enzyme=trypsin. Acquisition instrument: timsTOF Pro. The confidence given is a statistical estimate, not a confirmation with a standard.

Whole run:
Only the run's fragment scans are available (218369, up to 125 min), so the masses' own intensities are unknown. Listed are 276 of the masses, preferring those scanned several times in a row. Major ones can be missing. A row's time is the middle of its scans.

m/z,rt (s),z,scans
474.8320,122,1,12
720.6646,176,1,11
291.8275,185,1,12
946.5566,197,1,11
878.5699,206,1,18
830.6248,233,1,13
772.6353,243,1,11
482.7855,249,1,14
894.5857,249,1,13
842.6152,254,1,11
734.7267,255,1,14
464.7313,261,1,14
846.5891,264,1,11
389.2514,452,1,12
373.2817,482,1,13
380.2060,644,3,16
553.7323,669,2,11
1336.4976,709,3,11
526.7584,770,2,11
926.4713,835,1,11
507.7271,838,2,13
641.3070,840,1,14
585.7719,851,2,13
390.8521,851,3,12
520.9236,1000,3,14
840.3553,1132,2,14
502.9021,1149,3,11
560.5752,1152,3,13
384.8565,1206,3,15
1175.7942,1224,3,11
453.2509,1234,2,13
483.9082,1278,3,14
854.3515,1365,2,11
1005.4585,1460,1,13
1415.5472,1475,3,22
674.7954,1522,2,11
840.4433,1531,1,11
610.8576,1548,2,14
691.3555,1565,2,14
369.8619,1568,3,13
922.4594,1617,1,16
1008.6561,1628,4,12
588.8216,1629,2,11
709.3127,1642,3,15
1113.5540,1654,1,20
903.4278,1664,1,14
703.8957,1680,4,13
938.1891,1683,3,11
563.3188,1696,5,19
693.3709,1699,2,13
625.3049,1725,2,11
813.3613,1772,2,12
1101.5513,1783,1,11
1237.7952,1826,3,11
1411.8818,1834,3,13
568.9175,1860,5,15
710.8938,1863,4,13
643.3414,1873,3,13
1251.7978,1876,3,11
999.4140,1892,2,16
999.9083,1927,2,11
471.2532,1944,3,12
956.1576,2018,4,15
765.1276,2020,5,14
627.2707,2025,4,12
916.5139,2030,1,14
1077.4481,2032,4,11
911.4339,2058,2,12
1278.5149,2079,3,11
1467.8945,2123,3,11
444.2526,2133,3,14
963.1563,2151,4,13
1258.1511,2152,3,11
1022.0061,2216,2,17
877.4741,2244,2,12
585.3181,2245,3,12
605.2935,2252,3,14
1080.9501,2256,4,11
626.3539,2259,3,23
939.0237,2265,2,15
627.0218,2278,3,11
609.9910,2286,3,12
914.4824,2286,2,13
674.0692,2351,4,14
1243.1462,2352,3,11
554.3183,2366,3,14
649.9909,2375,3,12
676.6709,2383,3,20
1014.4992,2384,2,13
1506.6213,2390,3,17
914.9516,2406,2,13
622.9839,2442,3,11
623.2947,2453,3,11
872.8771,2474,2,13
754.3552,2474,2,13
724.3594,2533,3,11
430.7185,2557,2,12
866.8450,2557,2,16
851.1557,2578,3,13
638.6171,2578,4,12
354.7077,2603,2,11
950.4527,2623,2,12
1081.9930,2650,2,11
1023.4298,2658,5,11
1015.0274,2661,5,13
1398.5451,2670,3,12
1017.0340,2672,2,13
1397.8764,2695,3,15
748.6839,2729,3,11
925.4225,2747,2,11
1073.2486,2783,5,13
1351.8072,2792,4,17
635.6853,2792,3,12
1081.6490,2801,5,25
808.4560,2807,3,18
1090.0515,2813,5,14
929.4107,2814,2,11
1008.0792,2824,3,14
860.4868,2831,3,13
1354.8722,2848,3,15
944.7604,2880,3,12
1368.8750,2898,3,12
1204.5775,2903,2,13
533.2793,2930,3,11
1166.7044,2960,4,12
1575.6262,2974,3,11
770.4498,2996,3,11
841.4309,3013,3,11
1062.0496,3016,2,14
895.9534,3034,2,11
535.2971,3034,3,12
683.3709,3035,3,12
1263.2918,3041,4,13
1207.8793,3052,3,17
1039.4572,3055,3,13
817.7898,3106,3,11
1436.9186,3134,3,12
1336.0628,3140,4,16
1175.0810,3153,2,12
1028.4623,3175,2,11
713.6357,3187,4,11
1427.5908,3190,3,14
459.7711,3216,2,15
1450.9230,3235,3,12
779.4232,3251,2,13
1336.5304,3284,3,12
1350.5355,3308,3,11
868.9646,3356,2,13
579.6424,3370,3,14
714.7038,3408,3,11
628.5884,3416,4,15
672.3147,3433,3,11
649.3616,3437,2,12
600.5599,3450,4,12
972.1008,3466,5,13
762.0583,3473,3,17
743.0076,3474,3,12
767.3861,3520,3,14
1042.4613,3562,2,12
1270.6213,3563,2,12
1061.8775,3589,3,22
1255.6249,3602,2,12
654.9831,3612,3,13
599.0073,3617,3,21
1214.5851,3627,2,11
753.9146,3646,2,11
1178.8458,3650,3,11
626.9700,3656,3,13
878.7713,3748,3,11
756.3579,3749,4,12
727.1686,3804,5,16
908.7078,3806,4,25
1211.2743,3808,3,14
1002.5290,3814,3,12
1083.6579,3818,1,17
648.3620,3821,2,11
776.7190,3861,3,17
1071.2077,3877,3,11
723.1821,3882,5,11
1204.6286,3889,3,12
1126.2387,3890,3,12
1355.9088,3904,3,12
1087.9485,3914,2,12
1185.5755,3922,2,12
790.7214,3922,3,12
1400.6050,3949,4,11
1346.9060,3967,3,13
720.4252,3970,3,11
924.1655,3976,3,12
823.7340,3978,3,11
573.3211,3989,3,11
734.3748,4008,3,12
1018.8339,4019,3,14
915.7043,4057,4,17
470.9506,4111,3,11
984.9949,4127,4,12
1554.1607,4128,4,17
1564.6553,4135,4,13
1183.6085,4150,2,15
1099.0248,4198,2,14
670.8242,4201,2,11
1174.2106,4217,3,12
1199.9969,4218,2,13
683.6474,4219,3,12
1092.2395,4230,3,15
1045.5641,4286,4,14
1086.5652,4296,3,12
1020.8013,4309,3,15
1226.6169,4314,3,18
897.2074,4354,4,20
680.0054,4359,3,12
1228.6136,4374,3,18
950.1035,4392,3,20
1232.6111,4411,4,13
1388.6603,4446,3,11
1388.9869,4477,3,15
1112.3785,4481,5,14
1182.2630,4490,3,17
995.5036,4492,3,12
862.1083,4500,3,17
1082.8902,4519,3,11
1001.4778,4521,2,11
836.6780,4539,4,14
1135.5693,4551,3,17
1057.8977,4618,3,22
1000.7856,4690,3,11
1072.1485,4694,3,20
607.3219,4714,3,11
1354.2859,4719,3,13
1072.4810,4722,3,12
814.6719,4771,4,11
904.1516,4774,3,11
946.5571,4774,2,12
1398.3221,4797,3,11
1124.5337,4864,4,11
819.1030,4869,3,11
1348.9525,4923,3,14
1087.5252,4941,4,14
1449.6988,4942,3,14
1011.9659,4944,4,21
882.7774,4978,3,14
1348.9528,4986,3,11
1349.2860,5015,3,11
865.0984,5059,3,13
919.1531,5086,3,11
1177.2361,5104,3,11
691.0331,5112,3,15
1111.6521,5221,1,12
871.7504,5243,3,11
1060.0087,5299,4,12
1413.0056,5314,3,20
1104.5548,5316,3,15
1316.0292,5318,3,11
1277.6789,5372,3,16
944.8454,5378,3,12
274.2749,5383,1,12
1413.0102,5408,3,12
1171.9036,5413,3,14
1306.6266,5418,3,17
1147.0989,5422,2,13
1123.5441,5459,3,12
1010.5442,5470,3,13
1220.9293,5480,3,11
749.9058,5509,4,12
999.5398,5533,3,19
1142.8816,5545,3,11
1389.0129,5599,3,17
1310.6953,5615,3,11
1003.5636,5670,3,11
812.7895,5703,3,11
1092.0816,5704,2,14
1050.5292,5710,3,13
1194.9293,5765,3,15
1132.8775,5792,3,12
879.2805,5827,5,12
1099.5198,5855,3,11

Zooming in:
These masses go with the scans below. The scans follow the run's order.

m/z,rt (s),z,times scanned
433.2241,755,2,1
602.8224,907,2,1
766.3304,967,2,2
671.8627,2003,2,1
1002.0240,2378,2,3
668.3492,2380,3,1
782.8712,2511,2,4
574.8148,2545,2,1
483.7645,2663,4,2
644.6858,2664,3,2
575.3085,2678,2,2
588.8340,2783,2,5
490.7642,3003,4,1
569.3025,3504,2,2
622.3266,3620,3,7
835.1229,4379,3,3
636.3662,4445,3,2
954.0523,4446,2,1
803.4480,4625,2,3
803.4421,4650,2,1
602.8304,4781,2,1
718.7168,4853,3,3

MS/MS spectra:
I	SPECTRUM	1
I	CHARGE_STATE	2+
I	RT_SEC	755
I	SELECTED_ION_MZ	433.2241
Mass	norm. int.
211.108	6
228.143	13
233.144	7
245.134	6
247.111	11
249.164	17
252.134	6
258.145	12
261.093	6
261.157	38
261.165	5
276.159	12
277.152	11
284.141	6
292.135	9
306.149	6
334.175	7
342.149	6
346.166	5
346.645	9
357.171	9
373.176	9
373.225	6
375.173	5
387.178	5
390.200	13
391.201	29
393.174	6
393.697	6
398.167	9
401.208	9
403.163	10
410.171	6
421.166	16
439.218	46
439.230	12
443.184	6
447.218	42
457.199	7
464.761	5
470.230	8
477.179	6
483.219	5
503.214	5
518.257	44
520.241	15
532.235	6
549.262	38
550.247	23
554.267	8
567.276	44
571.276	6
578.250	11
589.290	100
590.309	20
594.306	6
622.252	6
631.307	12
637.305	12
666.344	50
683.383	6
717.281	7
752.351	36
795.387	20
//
Candidate: LYAAGENK
Certainty: 0.99
Other contenders: n/a
Peak identities: a(2) (249.164), y(2) (261.157), b(2) (277.152), y(3)-NH3 (373.176), y(3) (390.200), y(4) (447.218), y(5) (518.257), y(6)-H2O (571.276), y(6) (589.290), y(7) (752.351)

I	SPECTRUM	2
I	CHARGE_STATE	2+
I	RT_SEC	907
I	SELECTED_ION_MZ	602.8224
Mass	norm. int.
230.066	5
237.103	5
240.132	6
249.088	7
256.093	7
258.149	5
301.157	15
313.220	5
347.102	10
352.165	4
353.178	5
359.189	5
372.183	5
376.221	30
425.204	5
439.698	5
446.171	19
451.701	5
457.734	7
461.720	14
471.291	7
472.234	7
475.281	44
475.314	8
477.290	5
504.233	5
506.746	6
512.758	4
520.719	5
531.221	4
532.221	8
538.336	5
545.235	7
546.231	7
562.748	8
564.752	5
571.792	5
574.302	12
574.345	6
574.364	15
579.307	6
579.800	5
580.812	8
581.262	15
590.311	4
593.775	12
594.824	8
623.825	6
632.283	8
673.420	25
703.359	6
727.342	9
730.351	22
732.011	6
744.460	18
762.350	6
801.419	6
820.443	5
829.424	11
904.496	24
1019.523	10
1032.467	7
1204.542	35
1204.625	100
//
Candidate: GKDC(cam)AVVVTQK
Certainty: 0.99
Other contenders: n/a
Peak identities: y(2)-NH3 (258.149), int DC(cam)A (347.102), y(3)-NH3 (359.189), y(3) (376.221), int DC(cam)AV (446.171), y(4) (475.281), b(5) (532.221), y(10)^2 (574.302), y(5) (574.364), y(6) (673.420), b(7) (730.351), y(7) (744.460), b(8) (829.424), y(8) (904.496), y(9) (1019.523)

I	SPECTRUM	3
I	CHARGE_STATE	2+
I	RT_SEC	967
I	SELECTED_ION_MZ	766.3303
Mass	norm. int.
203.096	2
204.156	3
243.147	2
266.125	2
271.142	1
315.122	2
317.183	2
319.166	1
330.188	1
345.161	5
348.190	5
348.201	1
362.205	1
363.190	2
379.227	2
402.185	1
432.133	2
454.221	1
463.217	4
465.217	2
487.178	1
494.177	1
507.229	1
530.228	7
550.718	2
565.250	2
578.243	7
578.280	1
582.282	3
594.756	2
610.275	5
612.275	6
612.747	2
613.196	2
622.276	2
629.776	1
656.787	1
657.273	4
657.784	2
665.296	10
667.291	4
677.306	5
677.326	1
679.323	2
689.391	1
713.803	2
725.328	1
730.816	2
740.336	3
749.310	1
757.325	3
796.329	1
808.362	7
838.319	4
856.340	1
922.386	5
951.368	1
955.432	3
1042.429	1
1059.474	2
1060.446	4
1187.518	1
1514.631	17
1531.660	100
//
Candidate: TM(ox)VAQ(-nh3)HGMVDDGSGK
Certainty: 0.65
Other contenders: another sequence or form (0.35)
Peak identities: y(4) (348.190), y(5) (463.217), b(5) (530.228), y(6) (578.243), b(12)-NH3^2 (612.747), b(6) (667.291), y(7) (677.306), parent-H2O^2 (757.325), y(8) (808.362), b(8)-NH3 (838.319), parent (1531.660)

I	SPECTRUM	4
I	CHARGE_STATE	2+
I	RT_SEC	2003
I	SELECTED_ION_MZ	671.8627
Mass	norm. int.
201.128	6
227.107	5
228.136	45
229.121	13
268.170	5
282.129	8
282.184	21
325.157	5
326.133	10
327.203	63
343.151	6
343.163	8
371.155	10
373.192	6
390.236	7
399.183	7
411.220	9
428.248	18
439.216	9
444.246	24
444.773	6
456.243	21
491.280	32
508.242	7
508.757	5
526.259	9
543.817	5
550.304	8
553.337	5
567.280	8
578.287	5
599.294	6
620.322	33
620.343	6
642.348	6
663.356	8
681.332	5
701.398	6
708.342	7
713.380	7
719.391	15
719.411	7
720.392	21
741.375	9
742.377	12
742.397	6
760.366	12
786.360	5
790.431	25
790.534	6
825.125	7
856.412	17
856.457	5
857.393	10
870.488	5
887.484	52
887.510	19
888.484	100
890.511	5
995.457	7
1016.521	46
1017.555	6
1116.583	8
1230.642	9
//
Candidate: no peptide assigned

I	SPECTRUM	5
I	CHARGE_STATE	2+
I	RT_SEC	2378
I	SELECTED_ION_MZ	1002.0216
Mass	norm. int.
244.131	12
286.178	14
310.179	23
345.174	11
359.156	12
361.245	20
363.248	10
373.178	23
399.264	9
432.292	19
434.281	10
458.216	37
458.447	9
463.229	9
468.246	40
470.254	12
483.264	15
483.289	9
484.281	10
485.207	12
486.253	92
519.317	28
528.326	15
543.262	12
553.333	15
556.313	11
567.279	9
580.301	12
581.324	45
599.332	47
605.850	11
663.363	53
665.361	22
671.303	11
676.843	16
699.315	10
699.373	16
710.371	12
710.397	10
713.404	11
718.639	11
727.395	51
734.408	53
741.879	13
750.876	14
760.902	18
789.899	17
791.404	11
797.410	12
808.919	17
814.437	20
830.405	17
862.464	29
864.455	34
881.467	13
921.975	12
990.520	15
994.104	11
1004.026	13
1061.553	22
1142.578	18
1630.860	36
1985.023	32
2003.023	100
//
Candidate: TAAELLQSQAQQAGGSTTLK
Certainty: 0.99
Other contenders: n/a
Peak identities: b(3) (244.131), a(4) (345.174), y(3) (361.245), b(4) (373.178), b(5)-H2O (468.246), b(5) (486.253), b(6)-H2O (581.324), b(6) (599.332), y(7) (663.363), b(7)-NH3 (710.371), b(7) (727.395), y(8) (734.408), y(15)-NH3^2 (750.876), b(8)-NH3 (797.410), b(8) (814.437), y(9) (862.464), y(10) (990.520), y(11) (1061.553), y(16) (1630.860)

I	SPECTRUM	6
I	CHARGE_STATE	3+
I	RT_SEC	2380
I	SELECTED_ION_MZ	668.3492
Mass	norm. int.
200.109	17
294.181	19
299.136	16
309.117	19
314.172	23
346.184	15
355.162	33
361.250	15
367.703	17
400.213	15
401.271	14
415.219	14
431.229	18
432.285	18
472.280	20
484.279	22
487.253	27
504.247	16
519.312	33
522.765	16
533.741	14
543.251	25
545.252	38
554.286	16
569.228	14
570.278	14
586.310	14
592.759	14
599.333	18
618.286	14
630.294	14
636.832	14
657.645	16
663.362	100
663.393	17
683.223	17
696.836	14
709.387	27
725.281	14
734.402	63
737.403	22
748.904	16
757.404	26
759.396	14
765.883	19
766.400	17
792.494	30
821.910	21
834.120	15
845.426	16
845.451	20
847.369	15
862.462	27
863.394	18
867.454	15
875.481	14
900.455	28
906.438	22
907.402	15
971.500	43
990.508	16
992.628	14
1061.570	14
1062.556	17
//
The same neutral mass as scan 5, in a different charge state and at about the same time. Shared peaks include scan 5's b(6), y(3), y(7), y(8), y(9), y(10) and y(11).
Candidate: TAAELLQSQAQQAGGSTTLK
Certainty: 0.90
Other contenders: n/a
Peak identities: int AEL (314.172), b(4)-H2O (355.162), y(3) (361.250), y(8)^2 (367.703), y(10)-NH3^2 (487.253), y(11)-NH3^2 (522.765), y(12)-H2O^2 (586.310), b(6) (599.333), y(7) (663.362), b(7)-H2O (709.387), y(8) (734.402), y(15)^2 (759.396), y(9)-NH3 (845.426), y(9) (862.462), y(10) (990.508), y(11) (1061.570)

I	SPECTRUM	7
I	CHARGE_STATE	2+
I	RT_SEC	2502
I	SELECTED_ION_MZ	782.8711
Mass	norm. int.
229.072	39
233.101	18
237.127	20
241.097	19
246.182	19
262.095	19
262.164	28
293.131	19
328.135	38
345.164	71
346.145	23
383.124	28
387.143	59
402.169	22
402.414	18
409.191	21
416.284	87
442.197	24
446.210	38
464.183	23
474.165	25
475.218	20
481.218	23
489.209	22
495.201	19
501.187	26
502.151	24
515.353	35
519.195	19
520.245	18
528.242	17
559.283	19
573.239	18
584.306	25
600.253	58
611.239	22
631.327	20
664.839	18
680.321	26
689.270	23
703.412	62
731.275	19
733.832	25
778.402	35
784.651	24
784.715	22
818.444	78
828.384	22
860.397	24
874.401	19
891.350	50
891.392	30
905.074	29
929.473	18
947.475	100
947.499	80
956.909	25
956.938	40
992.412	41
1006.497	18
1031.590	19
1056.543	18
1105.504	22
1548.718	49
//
Candidate: EMSGNVEDGMVAVVK
Certainty: 0.99
Other contenders: n/a
Peak identities: y(2) (246.182), y(4) (416.284), b(5)-NH3 (502.151), y(5) (515.353), b(5) (519.195), b(6)-H2O (600.253), y(7) (703.412), y(8) (818.444), y(9)-H2O (929.473), y(9) (947.475)

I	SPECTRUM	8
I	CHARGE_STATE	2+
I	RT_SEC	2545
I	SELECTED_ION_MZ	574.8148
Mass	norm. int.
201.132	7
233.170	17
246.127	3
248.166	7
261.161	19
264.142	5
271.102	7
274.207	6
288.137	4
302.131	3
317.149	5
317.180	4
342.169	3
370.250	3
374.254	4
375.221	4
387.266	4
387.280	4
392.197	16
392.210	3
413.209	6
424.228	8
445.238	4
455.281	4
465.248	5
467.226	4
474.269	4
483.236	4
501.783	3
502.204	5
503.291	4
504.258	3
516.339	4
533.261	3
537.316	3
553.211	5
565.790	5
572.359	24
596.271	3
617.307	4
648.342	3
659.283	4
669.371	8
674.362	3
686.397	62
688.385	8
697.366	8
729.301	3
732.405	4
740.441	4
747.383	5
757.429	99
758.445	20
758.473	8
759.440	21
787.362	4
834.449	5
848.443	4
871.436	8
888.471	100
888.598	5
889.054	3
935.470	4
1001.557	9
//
Candidate: FLMANGQLVR
Certainty: 0.99
Other contenders: n/a
Peak identities: b(2) (261.161), y(3)-NH3 (370.250), y(3) (387.266), b(3) (392.197), y(5) (572.359), y(6)-NH3 (669.371), y(6) (686.397), y(7) (757.429), y(8)-NH3 (871.436), y(8) (888.471), y(9) (1001.557)

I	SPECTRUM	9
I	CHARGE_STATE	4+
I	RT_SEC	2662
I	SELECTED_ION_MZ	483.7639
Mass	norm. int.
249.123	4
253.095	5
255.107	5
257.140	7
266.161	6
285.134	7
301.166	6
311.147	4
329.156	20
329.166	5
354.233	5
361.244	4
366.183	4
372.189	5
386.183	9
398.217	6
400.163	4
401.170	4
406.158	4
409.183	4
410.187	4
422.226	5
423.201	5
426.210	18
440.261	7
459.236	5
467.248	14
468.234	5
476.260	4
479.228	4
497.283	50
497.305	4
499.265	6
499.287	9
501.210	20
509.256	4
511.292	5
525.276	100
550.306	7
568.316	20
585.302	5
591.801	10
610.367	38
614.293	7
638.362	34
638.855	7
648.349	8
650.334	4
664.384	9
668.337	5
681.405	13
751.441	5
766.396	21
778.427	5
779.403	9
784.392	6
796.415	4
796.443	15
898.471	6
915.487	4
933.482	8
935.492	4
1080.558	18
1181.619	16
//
Candidate: GDRPVILTFHDIGLNHK
Certainty: 0.99
Other contenders: n/a
Peak identities: int TF (249.123), int HD (253.095), int FH-CO (257.140), y(2)-H2O (266.161), int FH (285.134), a(3) (301.166), b(3)-H2O (311.147), b(3) (329.156), int TFH (386.183), y(3) (398.217), int FHD (400.163), b(4)-NH3 (409.183), int HDIG (423.201), b(4) (426.210), y(8)^2 (467.248), a(5) (497.283), int LTFH (499.265), int TFHD (501.210), y(4) (511.292), b(5) (525.276), b(15)^3 (550.306), y(5) (568.316), a(6) (610.367), b(6) (638.362), y(11)-H2O^2 (638.855), y(6)-NH3 (664.384), y(6) (681.405), b(7) (751.441), y(7)-H2O (778.427), y(7)-NH3 (779.403), y(7) (796.443), y(8)-H2O (915.487), y(8) (933.482), y(9) (1080.558), y(10) (1181.619)

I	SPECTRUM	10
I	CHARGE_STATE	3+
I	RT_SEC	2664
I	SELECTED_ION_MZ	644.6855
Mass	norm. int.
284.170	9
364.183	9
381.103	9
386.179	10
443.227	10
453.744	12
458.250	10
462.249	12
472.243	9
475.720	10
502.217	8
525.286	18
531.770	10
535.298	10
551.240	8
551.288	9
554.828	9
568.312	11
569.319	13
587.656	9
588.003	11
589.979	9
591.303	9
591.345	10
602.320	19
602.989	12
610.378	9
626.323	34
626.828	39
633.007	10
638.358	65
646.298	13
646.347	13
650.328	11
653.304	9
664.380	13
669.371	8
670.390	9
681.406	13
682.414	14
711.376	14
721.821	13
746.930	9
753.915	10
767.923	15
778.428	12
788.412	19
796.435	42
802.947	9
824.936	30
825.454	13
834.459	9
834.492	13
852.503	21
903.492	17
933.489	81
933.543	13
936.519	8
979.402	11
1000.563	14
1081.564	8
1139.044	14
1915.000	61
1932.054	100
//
The same neutral mass as scan 9, in a different charge state and at about the same time. The peaks in common include that scan's b(5), b(6), y(5), y(6), y(7) and y(8).
Candidate: GDRPVILTFHDIGLNHK
Certainty: 0.99
Other contenders: n/a
Peak identities: y(2) (284.170), int TFH (386.179), y(8)-H2O^2 (458.250), b(5) (525.286), y(9)-H2O^2 (531.770), y(14)^3 (535.298), y(5)-NH3 (551.288), y(5) (568.312), y(10)^2 (591.303), b(11)^2 (626.323), b(11)^2+i (626.828), b(6) (638.358), y(6)-NH3 (664.380), y(6) (681.406), b(13)^2 (711.376), y(13)^2 (753.915), b(14)^2 (767.923), y(7)-H2O (778.428), y(7) (796.435), b(15)^2 (824.936), b(8)-H2O (834.492), b(8) (852.503), y(8) (933.489)

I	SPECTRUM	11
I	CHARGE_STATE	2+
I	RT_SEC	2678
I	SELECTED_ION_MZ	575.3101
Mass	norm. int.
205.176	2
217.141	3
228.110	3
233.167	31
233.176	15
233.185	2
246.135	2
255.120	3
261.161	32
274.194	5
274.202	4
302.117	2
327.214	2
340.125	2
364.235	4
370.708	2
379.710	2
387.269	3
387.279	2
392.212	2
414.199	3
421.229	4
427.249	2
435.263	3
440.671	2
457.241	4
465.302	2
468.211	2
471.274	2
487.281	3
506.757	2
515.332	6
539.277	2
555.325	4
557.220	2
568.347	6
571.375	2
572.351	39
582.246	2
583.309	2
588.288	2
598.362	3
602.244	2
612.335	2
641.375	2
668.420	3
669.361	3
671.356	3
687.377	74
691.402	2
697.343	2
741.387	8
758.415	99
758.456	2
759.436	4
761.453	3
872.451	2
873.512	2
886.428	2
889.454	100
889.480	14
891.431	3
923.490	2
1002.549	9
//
Against scan 8, the neutral mass is about 0.99 Da heavier. Shared peaks include that scan's b(2), y(3) and y(5). Shifted by that mass: that scan's y(6) to 687.377, y(7) to 758.415, y(8) to 889.454, y(9) to 1002.549.
Candidate: FLMAN(deam)GQLVR
Certainty: 0.99
Other contenders: n/a
Peak identities: a(2) (233.167), b(2) (261.161), y(7)^2 (379.710), y(3) (387.269), int N(deam)GQL (414.199), y(4) (515.332), y(5)-NH3 (555.325), y(5) (572.351), y(6) (687.377), y(7)-NH3 (741.387), y(7) (758.415), y(8) (889.454), y(9) (1002.549)

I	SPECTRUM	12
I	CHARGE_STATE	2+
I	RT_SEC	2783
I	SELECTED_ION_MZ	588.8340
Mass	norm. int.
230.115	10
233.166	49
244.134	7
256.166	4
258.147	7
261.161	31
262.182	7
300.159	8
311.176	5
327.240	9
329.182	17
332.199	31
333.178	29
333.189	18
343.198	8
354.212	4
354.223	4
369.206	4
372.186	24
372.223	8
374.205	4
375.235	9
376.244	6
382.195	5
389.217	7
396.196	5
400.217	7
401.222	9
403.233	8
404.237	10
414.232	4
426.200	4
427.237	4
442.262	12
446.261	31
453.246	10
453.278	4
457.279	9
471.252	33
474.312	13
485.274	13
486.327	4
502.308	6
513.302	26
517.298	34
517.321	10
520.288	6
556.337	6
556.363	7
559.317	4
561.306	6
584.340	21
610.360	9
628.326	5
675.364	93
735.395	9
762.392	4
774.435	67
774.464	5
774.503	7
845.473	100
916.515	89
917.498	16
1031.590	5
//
Candidate: FLAAVSAALADK
Certainty: 0.99
Other contenders: n/a
Peak identities: int SAA (230.115), a(2) (233.166), y(2)-H2O (244.134), int LAA (256.166), int AVS (258.147), b(2) (261.161), y(7)-H2O^2 (329.182), b(3) (332.199), y(3) (333.178), int SAAL (343.198), b(4) (403.233), y(9)-H2O^2 (414.232), y(4) (446.261), b(5) (502.308), y(5) (517.298), y(7) (675.364), y(8) (774.435), y(9) (845.473), y(10) (916.515)

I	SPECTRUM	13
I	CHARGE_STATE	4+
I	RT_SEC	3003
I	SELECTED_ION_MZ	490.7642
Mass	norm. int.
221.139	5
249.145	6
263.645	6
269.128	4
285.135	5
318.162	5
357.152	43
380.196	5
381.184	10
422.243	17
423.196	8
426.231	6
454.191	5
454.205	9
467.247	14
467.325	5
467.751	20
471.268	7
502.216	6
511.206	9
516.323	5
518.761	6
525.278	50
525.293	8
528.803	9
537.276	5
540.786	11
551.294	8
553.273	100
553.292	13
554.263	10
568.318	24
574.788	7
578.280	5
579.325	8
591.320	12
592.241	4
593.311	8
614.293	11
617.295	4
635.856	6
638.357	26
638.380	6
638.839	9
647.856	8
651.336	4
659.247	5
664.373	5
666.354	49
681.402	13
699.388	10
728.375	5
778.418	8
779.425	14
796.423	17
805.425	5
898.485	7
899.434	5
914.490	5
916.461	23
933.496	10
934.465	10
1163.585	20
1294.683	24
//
Relative to scan 10, this peptide measures about 27.99 Da heavier. The peaks in common include that scan's y(5), y(6), y(7) and y(8). Shifted by that mass: that scan's b(5) to 553.273, b(6) to 666.354.
Candidate: (fo)-GDRPVILTFHDIGLNHK
Certainty: 0.85
Other contenders: another sequence or form (0.15)
Peak identities: int FH (285.135), b(3) (357.152), y(3)-NH3 (381.184), int HDIG (423.196), b(4) (454.205), y(8)^2 (467.247), a(5) (525.278), y(9)^2 (540.786), y(5)-NH3 (551.294), b(5) (553.273), y(5) (568.318), a(6) (638.357), y(11)-H2O^2 (638.839), y(11)^2 (647.856), y(6)-NH3 (664.373), b(6) (666.354), y(6) (681.402), y(7)-H2O (778.418), y(7) (796.423), y(8)-NH3 (916.461), y(8) (933.496), y(10)-H2O (1163.585), y(11) (1294.683)

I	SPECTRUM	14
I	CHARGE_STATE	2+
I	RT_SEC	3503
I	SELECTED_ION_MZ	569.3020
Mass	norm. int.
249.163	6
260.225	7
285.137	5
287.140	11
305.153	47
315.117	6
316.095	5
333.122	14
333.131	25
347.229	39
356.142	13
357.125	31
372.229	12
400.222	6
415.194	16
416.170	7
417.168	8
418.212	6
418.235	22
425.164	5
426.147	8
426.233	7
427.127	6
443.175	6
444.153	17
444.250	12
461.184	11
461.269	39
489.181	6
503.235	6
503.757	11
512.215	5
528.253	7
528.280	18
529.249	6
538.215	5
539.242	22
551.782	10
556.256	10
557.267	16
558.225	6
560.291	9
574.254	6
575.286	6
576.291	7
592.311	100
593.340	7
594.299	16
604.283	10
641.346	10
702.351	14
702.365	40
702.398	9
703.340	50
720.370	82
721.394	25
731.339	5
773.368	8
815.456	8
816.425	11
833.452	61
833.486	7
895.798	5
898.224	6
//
Candidate: (fo)-LYLQMNSLK
Certainty: 0.80
Other contenders: another sequence or form (0.20)
Peak identities: b(2)-H2O (287.140), b(2) (305.153), int MNS (333.122), y(3) (347.229), b(3)-H2O (400.222), b(3) (418.235), y(4)-NH3 (444.250), int QMNS (461.184), y(4) (461.269), b(4)-H2O (528.280), parent-H2O^2 (560.291), y(5)-NH3 (575.286), y(5) (592.311), y(6)-H2O (702.365), y(6)-NH3 (703.340), y(6) (720.370), b(6)-H2O (773.368), y(7)-H2O (815.456), y(7)-NH3 (816.425), y(7) (833.452)

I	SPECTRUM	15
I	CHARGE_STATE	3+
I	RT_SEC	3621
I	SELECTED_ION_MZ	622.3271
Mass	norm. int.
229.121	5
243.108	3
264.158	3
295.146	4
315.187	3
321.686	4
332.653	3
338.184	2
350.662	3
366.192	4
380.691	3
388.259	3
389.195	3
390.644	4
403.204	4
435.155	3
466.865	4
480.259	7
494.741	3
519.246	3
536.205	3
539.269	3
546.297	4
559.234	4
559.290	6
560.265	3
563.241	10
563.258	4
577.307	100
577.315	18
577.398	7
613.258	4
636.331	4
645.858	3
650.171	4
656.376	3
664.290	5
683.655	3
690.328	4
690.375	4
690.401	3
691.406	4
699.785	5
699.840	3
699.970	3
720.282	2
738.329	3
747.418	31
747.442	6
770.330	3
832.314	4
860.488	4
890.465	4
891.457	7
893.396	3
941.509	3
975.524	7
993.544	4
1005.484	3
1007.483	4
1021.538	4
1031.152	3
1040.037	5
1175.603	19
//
Candidate: EHRPAVQRGGSSRVNSK
Certainty: 0.25
Other contenders: another sequence or form (0.75)
Peak identities: b(6) (690.375), y(6) (690.401), y(9) (891.457), b(11) (1175.603)

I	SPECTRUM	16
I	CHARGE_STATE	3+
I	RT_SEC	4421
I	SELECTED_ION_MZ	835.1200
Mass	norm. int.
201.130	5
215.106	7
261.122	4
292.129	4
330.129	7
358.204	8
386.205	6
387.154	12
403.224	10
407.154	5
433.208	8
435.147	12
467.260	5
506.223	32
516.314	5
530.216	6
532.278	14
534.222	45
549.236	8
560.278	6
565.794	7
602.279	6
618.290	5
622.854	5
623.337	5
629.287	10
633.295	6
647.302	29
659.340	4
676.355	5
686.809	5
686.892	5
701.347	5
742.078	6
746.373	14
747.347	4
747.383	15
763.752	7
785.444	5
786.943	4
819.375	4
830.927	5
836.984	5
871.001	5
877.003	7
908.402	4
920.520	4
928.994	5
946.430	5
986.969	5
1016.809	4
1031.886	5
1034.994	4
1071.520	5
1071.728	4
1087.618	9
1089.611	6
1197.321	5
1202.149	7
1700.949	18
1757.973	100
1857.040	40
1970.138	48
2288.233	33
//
Candidate: DVDGFLVGGASLKPEFVDIINARA
Certainty: 0.90
Other contenders: n/a
Peak identities: b(2) (215.106), b(3) (330.129), b(4) (387.154), b(5) (534.222), y(10)-NH3^2 (565.794), b(6)-H2O (629.287), b(6) (647.302), y(12)^2 (686.892), b(7) (746.373), y(22)^3 (763.752), y(14)^2 (786.943), y(18)-NH3^2 (920.520), y(21)^2 (1087.618), y(16) (1700.949), y(17) (1757.973), y(18) (1857.040), y(19) (1970.138)

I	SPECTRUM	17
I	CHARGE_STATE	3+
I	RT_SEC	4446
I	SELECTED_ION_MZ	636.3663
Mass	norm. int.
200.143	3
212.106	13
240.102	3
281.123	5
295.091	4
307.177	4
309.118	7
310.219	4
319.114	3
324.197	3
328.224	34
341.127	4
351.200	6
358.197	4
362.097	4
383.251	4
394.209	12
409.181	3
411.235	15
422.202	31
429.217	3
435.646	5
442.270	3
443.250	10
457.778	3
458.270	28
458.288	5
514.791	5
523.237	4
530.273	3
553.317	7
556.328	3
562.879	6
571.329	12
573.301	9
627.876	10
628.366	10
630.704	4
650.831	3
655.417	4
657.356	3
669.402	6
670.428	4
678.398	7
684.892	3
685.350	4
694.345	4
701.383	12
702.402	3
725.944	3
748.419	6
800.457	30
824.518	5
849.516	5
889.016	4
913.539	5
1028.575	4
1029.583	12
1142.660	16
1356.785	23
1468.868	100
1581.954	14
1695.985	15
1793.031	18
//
Candidate: GGPNIITLLDIVKDPVSR
Certainty: 0.99
Other contenders: n/a
Peak identities: b(3) (212.106), b(4)-NH3 (309.118), int IIT (328.224), y(6)^2 (351.200), b(5)-NH3 (422.202), int TLLD (443.250), y(4) (458.270), y(9)^2 (514.791), y(10)^2 (571.329), y(5) (573.301), y(11)^2 (627.876), parent-NH3^3 (630.704), y(12)-H2O^2 (669.402), y(12)^2 (678.398), y(6) (701.383), y(13)-H2O^2 (725.944), y(7) (800.457), y(8) (913.539), y(9) (1028.575), y(13) (1468.868), y(14) (1581.954), y(15) (1695.985), y(16) (1793.031)

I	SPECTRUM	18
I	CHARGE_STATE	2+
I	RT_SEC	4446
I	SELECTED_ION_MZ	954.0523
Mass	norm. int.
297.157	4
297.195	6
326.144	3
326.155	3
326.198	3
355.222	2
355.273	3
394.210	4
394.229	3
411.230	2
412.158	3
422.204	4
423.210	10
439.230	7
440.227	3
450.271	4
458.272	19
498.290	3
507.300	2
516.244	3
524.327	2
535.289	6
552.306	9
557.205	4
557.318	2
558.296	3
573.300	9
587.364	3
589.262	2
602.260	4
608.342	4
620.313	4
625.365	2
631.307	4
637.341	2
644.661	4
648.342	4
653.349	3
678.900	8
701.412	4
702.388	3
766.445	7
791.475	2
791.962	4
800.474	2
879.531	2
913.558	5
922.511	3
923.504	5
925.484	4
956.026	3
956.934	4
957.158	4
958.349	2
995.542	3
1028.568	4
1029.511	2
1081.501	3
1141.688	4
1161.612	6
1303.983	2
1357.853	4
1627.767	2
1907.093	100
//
Same neutral mass as scan 17, in a different charge state and at about the same time. The peaks in common include that scan's y(4), y(5), y(7), y(8) and y(9).
Candidate: GGPNIITLLDIVKDPVSR
Certainty: 0.99
Other contenders: n/a
Peak identities: b(4) (326.144), b(5)-NH3 (422.204), b(5) (439.230), y(4) (458.272), b(6)-NH3 (535.289), b(6) (552.306), y(5) (573.300), a(7) (625.365), b(7) (653.349), b(8) (766.445), y(14)^2 (791.475), y(7) (800.474), b(9) (879.531), y(8) (913.558), y(9) (1028.568), parent (1907.093)

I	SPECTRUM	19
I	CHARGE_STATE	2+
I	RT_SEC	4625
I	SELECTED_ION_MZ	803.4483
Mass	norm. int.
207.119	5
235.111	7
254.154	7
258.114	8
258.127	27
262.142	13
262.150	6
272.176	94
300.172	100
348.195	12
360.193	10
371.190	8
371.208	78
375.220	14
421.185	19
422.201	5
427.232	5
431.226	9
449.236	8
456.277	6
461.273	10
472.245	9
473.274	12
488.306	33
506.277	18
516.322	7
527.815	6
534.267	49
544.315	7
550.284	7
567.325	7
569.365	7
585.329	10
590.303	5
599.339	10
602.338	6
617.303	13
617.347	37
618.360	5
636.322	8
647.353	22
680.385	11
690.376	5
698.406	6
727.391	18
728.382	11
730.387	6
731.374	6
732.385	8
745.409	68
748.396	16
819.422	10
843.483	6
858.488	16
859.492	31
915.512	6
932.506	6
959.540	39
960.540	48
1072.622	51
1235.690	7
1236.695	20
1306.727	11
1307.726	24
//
Candidate: LWAYLTIQELLS(fo)K
Certainty: 0.90
Other contenders: n/a
Peak identities: y(2) (262.142), a(2) (272.176), b(2) (300.172), int IQE (371.190), b(3) (371.208), y(3) (375.220), int WAY (421.185), int AYLT (449.236), int LTIQ (456.277), y(4) (488.306), a(4) (506.277), y(9)-H2O^2 (527.815), b(4) (534.267), y(5)-H2O (599.339), y(5) (617.347), b(5) (647.353), y(6)-H2O (727.391), y(6)-NH3 (728.382), b(6)-H2O (730.387), y(6) (745.409), b(6) (748.396), b(7)-H2O (843.483), y(7) (858.488), y(8) (959.540), y(8)+i (960.540), y(9) (1072.622), y(10) (1235.690), y(11) (1306.727)

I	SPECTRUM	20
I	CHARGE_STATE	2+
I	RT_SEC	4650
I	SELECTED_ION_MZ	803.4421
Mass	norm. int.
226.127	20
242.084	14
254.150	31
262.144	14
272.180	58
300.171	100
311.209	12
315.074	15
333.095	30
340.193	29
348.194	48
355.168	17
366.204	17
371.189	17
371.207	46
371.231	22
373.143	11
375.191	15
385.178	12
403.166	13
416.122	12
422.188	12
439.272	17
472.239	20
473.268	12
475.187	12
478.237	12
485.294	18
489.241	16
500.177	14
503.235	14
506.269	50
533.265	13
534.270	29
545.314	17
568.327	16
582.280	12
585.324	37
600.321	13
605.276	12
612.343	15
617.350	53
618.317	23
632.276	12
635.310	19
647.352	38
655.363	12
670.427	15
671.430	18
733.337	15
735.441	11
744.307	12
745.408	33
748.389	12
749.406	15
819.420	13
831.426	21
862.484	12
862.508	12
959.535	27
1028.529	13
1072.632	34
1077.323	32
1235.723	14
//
The same precursor as scan 19 and at about the same time. Shared peaks include that scan's b(4), b(5), b(6), y(2), y(5), y(6), y(8) and y(9).
Candidate: LWAYLTIQELLS(fo)K
Certainty: 0.60
Other contenders: LWAYLTIQELLSK(fo) (0.30)
The site of the modification is ambiguous.
Peak identities for the first candidate: y(2) (262.144), a(2) (272.180), b(2) (300.171), int AYL (348.194), b(3) (371.207), int TIQE (472.239), b(4) (534.270), y(5)-NH3 (600.321), y(5) (617.350), b(5) (647.352), y(6) (745.408), b(6) (748.389), y(8) (959.535), y(9) (1072.632)

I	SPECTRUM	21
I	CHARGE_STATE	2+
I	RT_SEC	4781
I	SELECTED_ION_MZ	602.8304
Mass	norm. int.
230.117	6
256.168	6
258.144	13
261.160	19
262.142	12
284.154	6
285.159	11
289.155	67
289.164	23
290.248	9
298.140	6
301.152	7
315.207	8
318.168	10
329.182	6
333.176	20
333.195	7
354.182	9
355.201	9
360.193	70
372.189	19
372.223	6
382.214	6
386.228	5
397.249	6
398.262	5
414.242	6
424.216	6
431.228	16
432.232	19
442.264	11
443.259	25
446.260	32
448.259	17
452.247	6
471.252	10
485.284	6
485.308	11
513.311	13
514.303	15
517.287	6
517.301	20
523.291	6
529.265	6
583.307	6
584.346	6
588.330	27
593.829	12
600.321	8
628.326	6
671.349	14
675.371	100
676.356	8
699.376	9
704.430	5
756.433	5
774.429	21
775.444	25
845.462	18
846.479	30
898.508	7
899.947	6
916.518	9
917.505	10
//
Relative to scan 12, this peptide measures about 27.99 Da heavier. Shared peaks include that scan's y(3), y(4), y(5), y(7), y(8), y(9) and y(10). Moved by the same mass: that scan's b(2) to 289.155, b(3) to 360.193, b(4) to 431.228.
Candidate: (fo)-FLAAVSAALADK
Certainty: 0.90
Other contenders: n/a
Peak identities: int AVS (258.144), a(2) (261.160), y(2) (262.142), b(2) (289.155), y(7)-H2O^2 (329.182), y(3) (333.176), b(3) (360.193), y(9)-H2O^2 (414.242), b(4) (431.228), y(4) (446.260), y(5) (517.301), y(6) (588.330), parent-H2O^2 (593.829), y(7) (675.371), y(8)-H2O (756.433), y(8) (774.429), y(9) (845.462), y(10)-H2O (898.508), y(10) (916.518)

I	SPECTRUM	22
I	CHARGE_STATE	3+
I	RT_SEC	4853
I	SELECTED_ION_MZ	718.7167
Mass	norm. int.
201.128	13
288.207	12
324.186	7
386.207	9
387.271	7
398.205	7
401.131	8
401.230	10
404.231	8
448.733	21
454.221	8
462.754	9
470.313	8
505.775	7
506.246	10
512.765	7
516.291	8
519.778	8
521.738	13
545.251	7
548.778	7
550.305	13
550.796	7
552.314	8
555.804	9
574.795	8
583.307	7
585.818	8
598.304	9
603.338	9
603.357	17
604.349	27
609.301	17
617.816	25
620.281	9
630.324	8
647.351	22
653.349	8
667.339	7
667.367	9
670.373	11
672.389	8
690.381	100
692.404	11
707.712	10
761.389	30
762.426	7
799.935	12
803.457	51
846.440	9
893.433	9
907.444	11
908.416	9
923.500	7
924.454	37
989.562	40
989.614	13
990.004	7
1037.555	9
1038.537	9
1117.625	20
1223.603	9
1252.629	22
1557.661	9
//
Candidate: KNYLQNYIQSVLSSIDLR
Certainty: 0.99
Other contenders: n/a
Peak identities: y(2) (288.207), y(3)-NH3 (386.207), b(7)-NH3^2 (454.221), y(10)-H2O^2 (550.305), y(10)-NH3^2 (550.796), b(9)-NH3^2 (574.795), b(9)^2 (583.307), y(5) (603.338), b(10)-H2O^2 (617.816), b(5)-NH3 (630.324), b(5) (647.351), b(11)-H2O^2 (667.339), y(6) (690.381), b(6) (761.389), y(7) (803.457), b(7)-NH3 (907.444), b(7) (924.454), y(9) (989.562), b(8) (1037.555), y(10) (1117.625), b(10) (1252.629)

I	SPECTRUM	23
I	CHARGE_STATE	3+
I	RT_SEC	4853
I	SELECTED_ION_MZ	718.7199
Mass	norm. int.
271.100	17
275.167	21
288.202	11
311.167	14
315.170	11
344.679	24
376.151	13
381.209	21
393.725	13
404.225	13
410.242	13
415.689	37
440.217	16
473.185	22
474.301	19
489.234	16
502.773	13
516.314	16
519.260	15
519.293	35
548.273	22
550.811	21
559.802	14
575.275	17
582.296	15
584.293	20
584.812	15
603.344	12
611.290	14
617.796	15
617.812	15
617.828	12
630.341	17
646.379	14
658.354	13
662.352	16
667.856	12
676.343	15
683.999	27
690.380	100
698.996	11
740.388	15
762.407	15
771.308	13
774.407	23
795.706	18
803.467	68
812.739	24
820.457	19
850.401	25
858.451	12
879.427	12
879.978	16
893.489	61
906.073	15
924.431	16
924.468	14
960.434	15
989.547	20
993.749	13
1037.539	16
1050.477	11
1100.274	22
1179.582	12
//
Same precursor as scan 22 and at about the same time. Shared peaks include scan 22's b(7), b(8), y(2), y(5), y(6), y(7) and y(9).
Candidate: KNYLQNYIQSVLSSIDLR
Certainty: 0.99
Other contenders: n/a
Peak identities: y(2) (288.202), b(5)-H2O^2 (315.170), y(7)-NH3^2 (393.725), y(4) (516.314), b(4) (519.293), y(10)-NH3^2 (550.811), y(5) (603.344), b(10)-H2O^2 (617.812), b(11)^2 (676.343), y(6) (690.380), y(7) (803.467), b(7) (924.468), y(9) (989.547), b(8) (1037.539)

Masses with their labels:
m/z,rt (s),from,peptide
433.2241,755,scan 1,LYAAGENK
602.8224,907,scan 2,GKDC(cam)AVVVTQK
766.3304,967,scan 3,TM(ox)VAQ(-nh3)HGMVDDGSGK (uncertain)
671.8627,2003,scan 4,unlabelled
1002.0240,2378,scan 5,TAAELLQSQAQQAGGSTTLK
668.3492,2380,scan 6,TAAELLQSQAQQAGGSTTLK
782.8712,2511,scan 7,EMSGNVEDGMVAVVK
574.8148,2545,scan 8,FLMANGQLVR
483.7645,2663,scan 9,GDRPVILTFHDIGLNHK
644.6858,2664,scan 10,GDRPVILTFHDIGLNHK
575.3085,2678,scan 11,FLMAN(deam)GQLVR
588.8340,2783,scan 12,FLAAVSAALADK
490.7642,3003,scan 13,(fo)-GDRPVILTFHDIGLNHK
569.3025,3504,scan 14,(fo)-LYLQMNSLK (uncertain)
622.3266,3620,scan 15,EHRPAVQRGGSSRVNSK (only a guess)
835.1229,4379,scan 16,DVDGFLVGGASLKPEFVDIINARA
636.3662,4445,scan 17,GGPNIITLLDIVKDPVSR
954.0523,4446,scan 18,GGPNIITLLDIVKDPVSR
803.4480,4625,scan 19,LWAYLTIQELLS(fo)K
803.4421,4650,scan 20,LWAYLTIQELLS(fo)K (site uncertain)
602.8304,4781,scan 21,(fo)-FLAAVSAALADK
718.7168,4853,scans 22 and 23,KNYLQNYIQSVLSSIDLR